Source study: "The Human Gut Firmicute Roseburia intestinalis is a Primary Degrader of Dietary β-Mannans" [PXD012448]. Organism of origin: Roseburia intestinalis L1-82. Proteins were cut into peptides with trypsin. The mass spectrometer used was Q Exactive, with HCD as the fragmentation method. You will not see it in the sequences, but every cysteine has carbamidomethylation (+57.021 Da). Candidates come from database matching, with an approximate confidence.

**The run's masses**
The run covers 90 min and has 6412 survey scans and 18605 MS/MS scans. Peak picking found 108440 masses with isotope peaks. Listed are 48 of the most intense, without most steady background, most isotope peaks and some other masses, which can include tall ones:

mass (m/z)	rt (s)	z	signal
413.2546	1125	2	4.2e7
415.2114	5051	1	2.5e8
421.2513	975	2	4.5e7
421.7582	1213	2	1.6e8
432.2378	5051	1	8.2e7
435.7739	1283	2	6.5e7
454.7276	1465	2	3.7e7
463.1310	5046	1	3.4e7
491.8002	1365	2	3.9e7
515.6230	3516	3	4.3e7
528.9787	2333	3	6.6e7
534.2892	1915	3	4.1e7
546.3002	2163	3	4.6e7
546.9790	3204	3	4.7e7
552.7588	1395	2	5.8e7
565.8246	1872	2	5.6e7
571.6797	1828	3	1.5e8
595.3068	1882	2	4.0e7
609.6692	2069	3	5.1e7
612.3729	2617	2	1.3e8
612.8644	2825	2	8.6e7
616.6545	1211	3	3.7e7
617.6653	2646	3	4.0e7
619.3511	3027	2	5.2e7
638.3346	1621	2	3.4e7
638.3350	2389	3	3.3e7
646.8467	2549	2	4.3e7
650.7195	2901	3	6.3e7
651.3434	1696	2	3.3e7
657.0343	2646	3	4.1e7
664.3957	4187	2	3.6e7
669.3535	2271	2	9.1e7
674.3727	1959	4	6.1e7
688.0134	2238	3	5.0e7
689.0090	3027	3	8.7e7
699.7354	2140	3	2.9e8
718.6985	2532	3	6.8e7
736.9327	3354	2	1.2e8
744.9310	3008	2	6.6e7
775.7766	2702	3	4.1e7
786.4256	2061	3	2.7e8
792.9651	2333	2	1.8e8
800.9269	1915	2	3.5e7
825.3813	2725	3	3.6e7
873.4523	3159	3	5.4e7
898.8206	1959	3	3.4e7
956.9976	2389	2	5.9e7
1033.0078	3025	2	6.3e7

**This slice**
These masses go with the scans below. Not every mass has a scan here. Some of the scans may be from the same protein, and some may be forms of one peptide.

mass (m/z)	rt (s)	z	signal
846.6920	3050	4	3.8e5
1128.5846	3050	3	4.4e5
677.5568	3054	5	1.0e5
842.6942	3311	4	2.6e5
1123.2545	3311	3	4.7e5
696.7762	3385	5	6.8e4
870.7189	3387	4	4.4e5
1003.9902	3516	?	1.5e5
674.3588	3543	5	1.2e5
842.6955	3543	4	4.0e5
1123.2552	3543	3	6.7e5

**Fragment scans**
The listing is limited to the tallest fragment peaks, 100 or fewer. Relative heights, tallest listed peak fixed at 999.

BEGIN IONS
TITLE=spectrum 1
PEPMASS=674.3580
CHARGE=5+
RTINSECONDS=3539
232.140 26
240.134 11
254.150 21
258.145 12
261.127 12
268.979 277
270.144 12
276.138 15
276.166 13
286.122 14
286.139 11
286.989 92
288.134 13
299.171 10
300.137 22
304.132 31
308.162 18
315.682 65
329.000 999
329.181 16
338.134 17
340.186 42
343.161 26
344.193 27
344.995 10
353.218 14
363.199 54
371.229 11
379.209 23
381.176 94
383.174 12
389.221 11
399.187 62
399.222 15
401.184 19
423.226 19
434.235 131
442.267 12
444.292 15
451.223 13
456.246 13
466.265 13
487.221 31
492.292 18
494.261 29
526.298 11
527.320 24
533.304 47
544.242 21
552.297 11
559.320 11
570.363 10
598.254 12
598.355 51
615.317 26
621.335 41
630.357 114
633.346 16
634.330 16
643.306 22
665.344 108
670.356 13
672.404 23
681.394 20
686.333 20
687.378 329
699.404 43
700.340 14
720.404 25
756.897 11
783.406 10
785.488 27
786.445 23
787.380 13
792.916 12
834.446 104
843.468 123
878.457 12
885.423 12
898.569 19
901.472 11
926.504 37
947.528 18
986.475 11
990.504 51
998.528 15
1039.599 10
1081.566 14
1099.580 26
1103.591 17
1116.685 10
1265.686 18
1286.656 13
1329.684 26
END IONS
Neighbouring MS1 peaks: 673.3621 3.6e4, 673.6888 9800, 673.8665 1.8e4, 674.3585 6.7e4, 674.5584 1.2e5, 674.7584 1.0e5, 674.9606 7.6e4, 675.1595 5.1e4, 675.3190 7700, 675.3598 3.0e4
Ion assignments: 687.378 y7 | 434.235 y4 | 843.468 y9 | 630.357 y6 | 665.344 y13^2 | 315.682 y6^2 | 363.199 y3 | 598.355 b6 | 990.504 y10 | 533.304 y5 | 699.404 b7 | 340.186 internal-PEI | 926.504 y10-64 | 304.132 internal-MAT | 487.221 internal-PEIM(ox) | 344.193 y7^2 | 343.161 internal-GGVE | 1099.580 b11 | 1329.684 y13 | 786.445 y8 | 300.137 internal-PMA | 544.242 internal-PEIM(ox)G | 254.150 internal-VGP | 686.333 internal-PMATWV | 681.394 b7-18 | 401.184 internal-TPMA | 1265.686 y13-64 | 1103.591 y11 | 329.181 b3 | 634.330 b12-18^2 | 633.346 y13-64^2 | 399.222 internal-ELGV | 998.528 b10 | 353.218 internal-VGPV | 286.122 internal-MAT-18 | 1081.566 b11-18 | 1286.656 y26^2 | 276.166 y2 | 456.246 internal-PVAST | 670.356 y7-17 | 258.145 internal-GVT | 442.267 b4 | 371.229 internal-KEL | 240.134 internal-GVT-18 | 756.897 b15^2 | 552.297 y11^2 | 286.139 internal-GVE | 299.171 internal-VAGA | 783.406 b16-18^2 | 570.363 a6
Peptide call: AKELGVTPMATWVAGALGGVEPEIM(ox)GVGPVASTR
Probability correct: 0.99

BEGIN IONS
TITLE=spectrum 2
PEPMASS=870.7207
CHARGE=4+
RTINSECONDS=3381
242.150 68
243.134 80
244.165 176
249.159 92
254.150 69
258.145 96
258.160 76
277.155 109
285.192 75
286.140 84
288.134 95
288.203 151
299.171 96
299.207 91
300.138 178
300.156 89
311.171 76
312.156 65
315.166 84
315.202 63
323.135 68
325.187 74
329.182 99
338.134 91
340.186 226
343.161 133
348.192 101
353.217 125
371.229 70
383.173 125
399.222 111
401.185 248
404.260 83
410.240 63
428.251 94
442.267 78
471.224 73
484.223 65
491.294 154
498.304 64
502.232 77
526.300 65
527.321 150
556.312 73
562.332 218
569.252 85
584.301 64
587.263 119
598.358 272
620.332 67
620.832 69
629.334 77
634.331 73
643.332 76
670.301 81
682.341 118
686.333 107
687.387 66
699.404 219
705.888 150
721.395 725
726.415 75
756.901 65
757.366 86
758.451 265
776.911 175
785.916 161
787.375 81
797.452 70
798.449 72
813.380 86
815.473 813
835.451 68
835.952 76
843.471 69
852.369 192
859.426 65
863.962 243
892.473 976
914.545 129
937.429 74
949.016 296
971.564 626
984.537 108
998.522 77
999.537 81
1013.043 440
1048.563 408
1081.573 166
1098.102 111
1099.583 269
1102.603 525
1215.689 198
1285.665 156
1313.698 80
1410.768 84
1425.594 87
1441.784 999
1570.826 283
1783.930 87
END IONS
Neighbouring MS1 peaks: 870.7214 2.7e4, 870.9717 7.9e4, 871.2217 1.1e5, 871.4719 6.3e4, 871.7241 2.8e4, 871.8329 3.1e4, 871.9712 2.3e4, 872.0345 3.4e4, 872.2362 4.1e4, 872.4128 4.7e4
Relative to scan 1, the neutral mass is about 112.10 Da heavier. Recurring here: that scan's b3, b4, b6, b7, b11 and b15^2. Shifted by that mass, divided by the ion's charge: scan 1's y10 to 1102.603 (y11 here), y11 to 1215.689 (y12 here), y13 to 1441.784 (y14 here), y13^2 to 721.395 (y14^2 here).
Ion assignments: 1441.784 y14 | 892.473 y18^2 | 815.473 y8 | 721.395 y14^2 | 971.564 y10 | 1102.603 y11 | 1013.043 y21^2 | 1048.563 y22^2 | 949.016 y19^2 | 1570.826 y15 | 598.358 b6 | 1099.583 b11 | 758.451 y7 | 401.185 internal-TPMA | 863.962 y17^2 | 340.186 internal-PEI | 699.404 b7 | 562.332 y5 | 1215.689 y12 | 300.138 internal-PMA | 776.911 y15-18^2 | 1081.573 b11-18 | 785.916 y15^2 | 1285.665 b12 | 491.294 y4 | 343.161 internal-GGVE | 914.545 y9 | 353.217 internal-VGPV | 587.263 internal-PMATW | 1098.102 y23^2 | 399.222 internal-ELGV | 984.537 y20^2 | 686.333 internal-PMATWV | 329.182 b3 | 258.145 internal-KE | 299.171 internal-VAGA | 288.134 internal-TW | 428.251 internal-KELG | 300.156 internal-ELG | 1783.930 y18 | 286.140 internal-GVE | 404.260 y3 | 243.134 internal-EL | 442.267 b4 | 311.171 b3-18 | 643.332 b12^2 | 835.952 y16^2 M+1 | 325.187 internal-GPVA | 634.331 b12-18^2 | 471.224 internal-PEIM | 798.449 y8-17 | 371.229 internal-KEL | 254.150 internal-VGP | 242.150 internal-GAL | 835.451 y16^2 | 756.901 b15^2 | 312.156 b3-17
Peptide call: AKELGVTPMATWVAGALGGVEPEIMGVGPVASTRK
Probability correct: 0.99

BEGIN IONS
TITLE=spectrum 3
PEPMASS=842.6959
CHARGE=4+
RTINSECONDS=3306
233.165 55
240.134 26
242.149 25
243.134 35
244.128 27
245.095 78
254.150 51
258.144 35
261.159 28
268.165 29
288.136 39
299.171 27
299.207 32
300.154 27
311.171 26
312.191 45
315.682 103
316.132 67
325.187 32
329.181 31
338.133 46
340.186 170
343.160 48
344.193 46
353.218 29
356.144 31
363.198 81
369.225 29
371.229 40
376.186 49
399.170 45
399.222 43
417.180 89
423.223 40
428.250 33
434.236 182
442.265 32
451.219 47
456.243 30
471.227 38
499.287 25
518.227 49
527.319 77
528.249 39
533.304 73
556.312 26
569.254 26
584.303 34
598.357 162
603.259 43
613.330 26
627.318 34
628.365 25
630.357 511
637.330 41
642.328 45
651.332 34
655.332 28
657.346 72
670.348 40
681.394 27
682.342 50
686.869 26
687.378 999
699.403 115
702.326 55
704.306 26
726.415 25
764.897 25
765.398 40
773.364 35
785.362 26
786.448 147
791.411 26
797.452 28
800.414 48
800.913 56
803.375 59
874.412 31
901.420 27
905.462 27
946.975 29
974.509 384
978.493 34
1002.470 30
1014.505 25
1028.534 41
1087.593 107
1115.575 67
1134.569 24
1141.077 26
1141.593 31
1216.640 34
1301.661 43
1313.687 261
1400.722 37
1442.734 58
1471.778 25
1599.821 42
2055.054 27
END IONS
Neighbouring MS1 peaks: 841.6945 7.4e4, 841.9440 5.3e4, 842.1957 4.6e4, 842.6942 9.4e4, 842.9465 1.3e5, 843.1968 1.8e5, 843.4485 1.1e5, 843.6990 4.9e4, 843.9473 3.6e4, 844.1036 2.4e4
Same neutral mass as scan 1, at another charge, but 4 min earlier. A modification may sit on another residue here, which would move the fragments between the two sites. The peaks in common include that scan's y3, y4, y5, y6, y6^2, y7, y7^2 and y8.
Ion assignments: 687.378 y7 | 630.357 y6 | 974.509 y10 | 1313.687 y13 | 434.236 y4 | 340.186 internal-PEI | 598.357 b6 | 786.448 y8 | 699.403 b7 | 1087.593 y11 | 315.682 y6^2 | 417.180 internal-TPM(ox)A | 363.198 y3 | 245.095 internal-PM(ox) | 533.304 y5 | 657.346 y13^2 | 1115.575 b11 | 316.132 internal-PM(ox)A | 1442.734 y14 | 800.913 b16^2 M+1 | 702.326 internal-PM(ox)ATWV | 254.150 internal-VGP | 343.160 internal-GGVE | 800.414 b16^2 | 344.193 y7^2 | 338.133 internal-EPE-18 | 642.328 b12-18^2 | 603.259 internal-PM(ox)ATW | 399.222 internal-ELGV | 1301.661 b12 | 1599.821 b16 | 371.229 internal-KEL | 670.348 y7-17 | 765.398 b15^2 M+1 | 528.249 internal-PEIMG | 288.136 internal-TW | 471.227 internal-PEIM | 1400.722 b13 | 258.144 internal-KE | 243.134 internal-EL | 627.318 internal-PEIMGV | 1216.640 y12 | 651.332 b12^2 | 428.250 internal-KELG | 442.265 b4 | 325.187 internal-GPVA | 356.144 internal-EPE | 329.181 b3 | 456.243 internal-PVAST | 353.218 internal-VGPV | 268.165 internal-PVA | 2055.054 b21 | 299.171 internal-VAGA | 300.154 internal-ELG | 905.462 b19-17^2 | 681.394 b7-18 | 1141.077 b23^2 | 791.411 b16-18^2 | 240.134 internal-KE-18 | 613.330 y6-17 | 311.171 b3-18 | 764.897 b15^2 | 242.149 internal-GAL | 499.287 b5
Peptide call: AKELGVTPM(ox)ATWVAGALGGVEPEIMGVGPVASTR
Probability correct: 0.99

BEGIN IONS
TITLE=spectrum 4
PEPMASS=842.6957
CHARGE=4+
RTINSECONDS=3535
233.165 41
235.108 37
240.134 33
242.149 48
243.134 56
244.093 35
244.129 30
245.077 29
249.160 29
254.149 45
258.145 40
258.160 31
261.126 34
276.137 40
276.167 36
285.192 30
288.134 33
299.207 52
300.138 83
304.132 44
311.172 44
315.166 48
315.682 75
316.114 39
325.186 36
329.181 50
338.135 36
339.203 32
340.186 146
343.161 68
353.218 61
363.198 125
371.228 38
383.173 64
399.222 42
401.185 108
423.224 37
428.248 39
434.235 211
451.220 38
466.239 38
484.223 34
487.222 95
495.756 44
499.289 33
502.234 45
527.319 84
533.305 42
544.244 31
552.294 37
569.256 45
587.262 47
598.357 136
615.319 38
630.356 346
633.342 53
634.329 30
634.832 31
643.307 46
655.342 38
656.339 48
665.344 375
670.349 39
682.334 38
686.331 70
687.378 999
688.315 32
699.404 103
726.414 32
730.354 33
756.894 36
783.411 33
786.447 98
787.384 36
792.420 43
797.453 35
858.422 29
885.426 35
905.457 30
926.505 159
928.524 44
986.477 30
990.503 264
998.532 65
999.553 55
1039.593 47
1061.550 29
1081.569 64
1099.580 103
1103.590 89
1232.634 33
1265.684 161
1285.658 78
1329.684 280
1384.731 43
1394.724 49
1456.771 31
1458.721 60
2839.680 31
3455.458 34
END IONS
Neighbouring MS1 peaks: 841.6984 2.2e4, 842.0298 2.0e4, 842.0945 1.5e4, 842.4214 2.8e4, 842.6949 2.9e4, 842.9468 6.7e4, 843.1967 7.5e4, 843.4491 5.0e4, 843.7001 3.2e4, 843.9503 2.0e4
The same neutral mass as scan 1, at another charge and at about the same time. The peaks in common include that scan's y6^2, y7, y8, y10, y11, y11^2, y13 and y13^2.
Ion assignments: 687.378 y7 | 665.344 y13^2 | 630.356 y6 | 1329.684 y13 | 990.503 y10 | 434.235 y4 | 1265.684 y13-64 | 926.505 y10-64 | 340.186 internal-PEI | 598.357 b6 | 363.198 y3 | 401.185 internal-TPMA | 1099.580 b11 | 699.404 b7 | 786.447 y8 | 487.222 internal-PEIM(ox) | 1103.590 y11 | 300.138 internal-PMA | 1285.658 b12 | 315.682 y6^2 | 686.331 internal-PMATWV | 343.161 internal-GGVE | 998.532 b10 | 1081.569 b11-18 | 353.218 internal-VGPV | 1458.721 y14 | 243.134 internal-EL | 633.342 y13-64^2 | 329.181 b3 | 1394.724 y14-64 | 242.149 internal-GAL | 656.339 y13-18^2 | 1039.593 y11-64 | 587.262 internal-PMATW | 643.307 internal-PEIM(ox)GV | 254.149 internal-VGP | 311.172 b3-18 | 304.132 internal-MAT | 495.756 y10^2 | 792.420 b16^2 | 1384.731 b13 | 399.222 internal-ELGV | 533.305 y5 | 258.145 internal-KE | 670.349 y7-17 | 428.248 internal-KELG | 371.228 internal-KEL | 552.294 y11^2 | 325.186 internal-GPVA | 276.167 y2 | 756.894 b15^2 | 261.126 internal-IM(ox) | 240.134 internal-KE-18 | 499.289 b5 | 1232.634 y12 | 783.411 b16-18^2 | 288.134 internal-TW | 544.244 internal-PEIM(ox)G | 634.832 b12-18^2 M+1 | 634.329 b12-18^2
Peptide call: AKELGVTPMATWVAGALGGVEPEIM(ox)GVGPVASTR
Probability correct: 0.99

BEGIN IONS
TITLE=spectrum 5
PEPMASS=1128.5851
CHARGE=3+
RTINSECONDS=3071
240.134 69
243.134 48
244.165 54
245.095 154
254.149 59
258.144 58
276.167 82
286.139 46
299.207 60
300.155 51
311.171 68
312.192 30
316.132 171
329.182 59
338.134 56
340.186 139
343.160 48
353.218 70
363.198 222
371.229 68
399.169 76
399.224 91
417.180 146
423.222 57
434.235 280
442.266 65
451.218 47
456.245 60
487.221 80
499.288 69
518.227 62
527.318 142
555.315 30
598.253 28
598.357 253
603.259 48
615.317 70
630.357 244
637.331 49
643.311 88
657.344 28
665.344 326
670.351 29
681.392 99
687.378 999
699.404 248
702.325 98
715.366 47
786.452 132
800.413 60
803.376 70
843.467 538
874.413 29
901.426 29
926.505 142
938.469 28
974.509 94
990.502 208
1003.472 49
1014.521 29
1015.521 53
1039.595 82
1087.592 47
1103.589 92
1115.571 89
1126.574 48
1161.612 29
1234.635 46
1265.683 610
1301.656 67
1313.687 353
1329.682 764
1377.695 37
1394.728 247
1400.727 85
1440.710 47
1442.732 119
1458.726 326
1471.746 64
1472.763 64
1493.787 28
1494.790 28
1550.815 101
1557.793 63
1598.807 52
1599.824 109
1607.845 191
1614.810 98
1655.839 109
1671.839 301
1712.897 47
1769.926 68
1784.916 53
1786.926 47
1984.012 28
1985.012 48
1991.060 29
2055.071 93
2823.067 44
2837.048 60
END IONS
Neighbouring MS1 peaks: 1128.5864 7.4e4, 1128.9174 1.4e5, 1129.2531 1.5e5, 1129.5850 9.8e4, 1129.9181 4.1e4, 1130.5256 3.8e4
Against scan 3, this peptide measures about 15.98 Da heavier. The peaks in common include scan 3's b16, b16^2, b21, y3, y4, y6, y7 and y8. Shifted by that mass, divided by the ion's charge: that scan's y10 to 990.502, y11 to 1103.589, y13 to 1329.682, y13^2 to 665.344, y14 to 1458.726.
Ion assignments: 687.378 y7 | 1329.682 y13 | 1265.683 y13-64 | 843.467 y9 | 665.344 y13^2 | 1458.726 y14 | 1671.839 y17 | 434.235 y4 | 598.357 b6 | 699.404 b7 | 1394.728 y14-64 | 630.357 y6 | 363.198 y3 | 990.502 y10 | 1607.845 y17-64 | 316.132 internal-PM(ox)A | 245.095 internal-PM(ox) | 417.180 internal-TPM(ox)A | 926.505 y10-64 | 340.186 internal-PEI | 786.452 y8 | 1599.824 b16 | 1550.815 y16-64 | 681.392 b7-18 | 1614.810 y16 | 702.325 internal-PM(ox)ATWV | 2055.071 b21 | 1103.589 y11 | 399.224 internal-ELGV | 1115.571 b11 | 643.311 internal-PEIM(ox)GV | 1400.727 b13 | 276.167 y2 | 1039.595 y11-64 | 487.221 internal-PEIM(ox) | 353.218 internal-VGPV | 240.134 internal-KE-18 | 499.288 b5 | 1769.926 b18 | 371.229 internal-KEL | 311.171 b3-18 | 1301.656 b12 | 442.266 b4 | 1557.793 y15 | 800.413 b16^2 | 456.245 internal-PVAST | 254.149 internal-VGP | 329.182 b3 | 258.144 internal-KE | 1784.916 y18 | 300.155 internal-ELG | 243.134 internal-EL | 1126.574 y23-17^2 | 343.160 internal-GGVE | 1985.012 y21 M+1 | 603.259 internal-PM(ox)ATW | 1440.710 y14-18 | 1712.897 b17 | 286.139 internal-GVE | 1377.695 b28^2 | 1991.060 b21-64 | 670.351 y7-17 | 1014.521 b10 | 1494.790 y15-64 M+1 | 1984.012 y21 | 1493.787 y15-64
Peptide call: AKELGVTPM(ox)ATWVAGALGGVEPEIM(ox)GVGPVASTR
Probability correct: 0.99

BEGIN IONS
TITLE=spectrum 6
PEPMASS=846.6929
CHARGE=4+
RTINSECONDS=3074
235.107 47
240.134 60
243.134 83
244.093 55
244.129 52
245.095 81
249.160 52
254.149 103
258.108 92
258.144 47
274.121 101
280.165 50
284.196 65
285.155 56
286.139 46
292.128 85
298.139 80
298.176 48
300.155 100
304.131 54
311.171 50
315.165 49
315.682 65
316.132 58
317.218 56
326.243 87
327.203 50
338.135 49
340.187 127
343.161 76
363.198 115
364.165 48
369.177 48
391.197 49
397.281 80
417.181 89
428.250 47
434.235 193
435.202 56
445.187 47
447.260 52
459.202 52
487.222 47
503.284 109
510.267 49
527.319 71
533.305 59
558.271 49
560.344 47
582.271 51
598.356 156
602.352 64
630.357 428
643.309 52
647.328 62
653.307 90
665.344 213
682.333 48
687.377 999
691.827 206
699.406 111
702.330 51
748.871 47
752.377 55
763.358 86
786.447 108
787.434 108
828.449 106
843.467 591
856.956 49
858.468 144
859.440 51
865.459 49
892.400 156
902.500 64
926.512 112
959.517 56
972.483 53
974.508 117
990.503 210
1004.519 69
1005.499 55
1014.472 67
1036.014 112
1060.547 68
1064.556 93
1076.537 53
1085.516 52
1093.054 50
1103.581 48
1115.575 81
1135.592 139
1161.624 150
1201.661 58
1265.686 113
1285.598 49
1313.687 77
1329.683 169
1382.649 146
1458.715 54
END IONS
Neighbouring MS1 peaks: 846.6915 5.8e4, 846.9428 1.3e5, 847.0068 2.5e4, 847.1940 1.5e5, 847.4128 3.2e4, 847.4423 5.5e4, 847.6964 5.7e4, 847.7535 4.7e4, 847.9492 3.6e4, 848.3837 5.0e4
Same neutral mass as scan 5, in a different charge state and at about the same time. Shared peaks include that scan's y7, y8, y9, y10, y11, y13, y13^2 and y14.
Ion assignments: 687.377 y7 | 843.467 y9 | 630.357 y6 | 665.344 y13^2 | 990.503 y10 | 434.235 y4 | 1329.683 y13 | 598.356 b6 | 340.187 internal-PEI | 363.198 y3 | 1265.686 y13-64 | 699.406 b7 | 786.447 y8 | 254.149 internal-VGP | 300.155 internal-ELG | 417.181 internal-TPM(ox)A | 1115.575 b11 | 343.161 internal-GGVE | 315.682 y6^2 | 240.134 internal-GVT-18 | 533.305 y5 | 316.132 internal-PM(ox)A | 304.131 internal-M(ox)GV | 1458.715 y14 | 972.483 y10-18 | 643.309 internal-PEIM(ox)GV | 702.330 internal-PM(ox)ATWV | 327.203 internal-LGGV | 311.171 b3-18 | 280.165 internal-VTP-18 | 856.956 b17^2 | 298.176 internal-VTP | 1103.581 y11 | 428.250 internal-KELG | 487.222 internal-PEIM(ox) | 258.144 internal-GVT | 286.139 internal-GVE
Peptide call: AKELGVTPM(ox)ATWVAGALGGVEPEIM(ox)GVGPVASTR
Probability correct: 0.90

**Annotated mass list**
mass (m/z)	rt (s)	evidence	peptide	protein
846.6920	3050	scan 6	AKELGVTPM(ox)ATWVAGALGGVEPEIM(ox)GVGPVASTR	Acetyl-CoA acetyltransferase (C7G582)
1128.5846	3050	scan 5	AKELGVTPM(ox)ATWVAGALGGVEPEIM(ox)GVGPVASTR	Acetyl-CoA acetyltransferase (C7G582)
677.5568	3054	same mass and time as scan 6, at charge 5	AKELGVTPM(ox)ATWVAGALGGVEPEIM(ox)GVGPVASTR	Acetyl-CoA acetyltransferase (C7G582)
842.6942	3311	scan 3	AKELGVTPM(ox)ATWVAGALGGVEPEIMGVGPVASTR	Acetyl-CoA acetyltransferase (C7G582)
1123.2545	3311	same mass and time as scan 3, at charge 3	AKELGVTPM(ox)ATWVAGALGGVEPEIMGVGPVASTR	Acetyl-CoA acetyltransferase (C7G582)
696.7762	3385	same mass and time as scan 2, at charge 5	AKELGVTPMATWVAGALGGVEPEIMGVGPVASTRK	Acetyl-CoA acetyltransferase (C7G582)
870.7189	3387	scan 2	AKELGVTPMATWVAGALGGVEPEIMGVGPVASTRK	Acetyl-CoA acetyltransferase (C7G582)
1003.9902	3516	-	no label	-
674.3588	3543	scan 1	AKELGVTPMATWVAGALGGVEPEIM(ox)GVGPVASTR	Acetyl-CoA acetyltransferase (C7G582)
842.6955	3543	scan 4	AKELGVTPMATWVAGALGGVEPEIM(ox)GVGPVASTR	Acetyl-CoA acetyltransferase (C7G582)
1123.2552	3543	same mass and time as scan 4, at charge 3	AKELGVTPMATWVAGALGGVEPEIM(ox)GVGPVASTR	Acetyl-CoA acetyltransferase (C7G582)

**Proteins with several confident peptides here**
- Scans 1, 2, 3, 4, 5 and 6: 2 peptides of Acetyl-CoA acetyltransferase (ROSINTL182_05039, C7G582). These scans cover residues 272-306 of its 399 residues.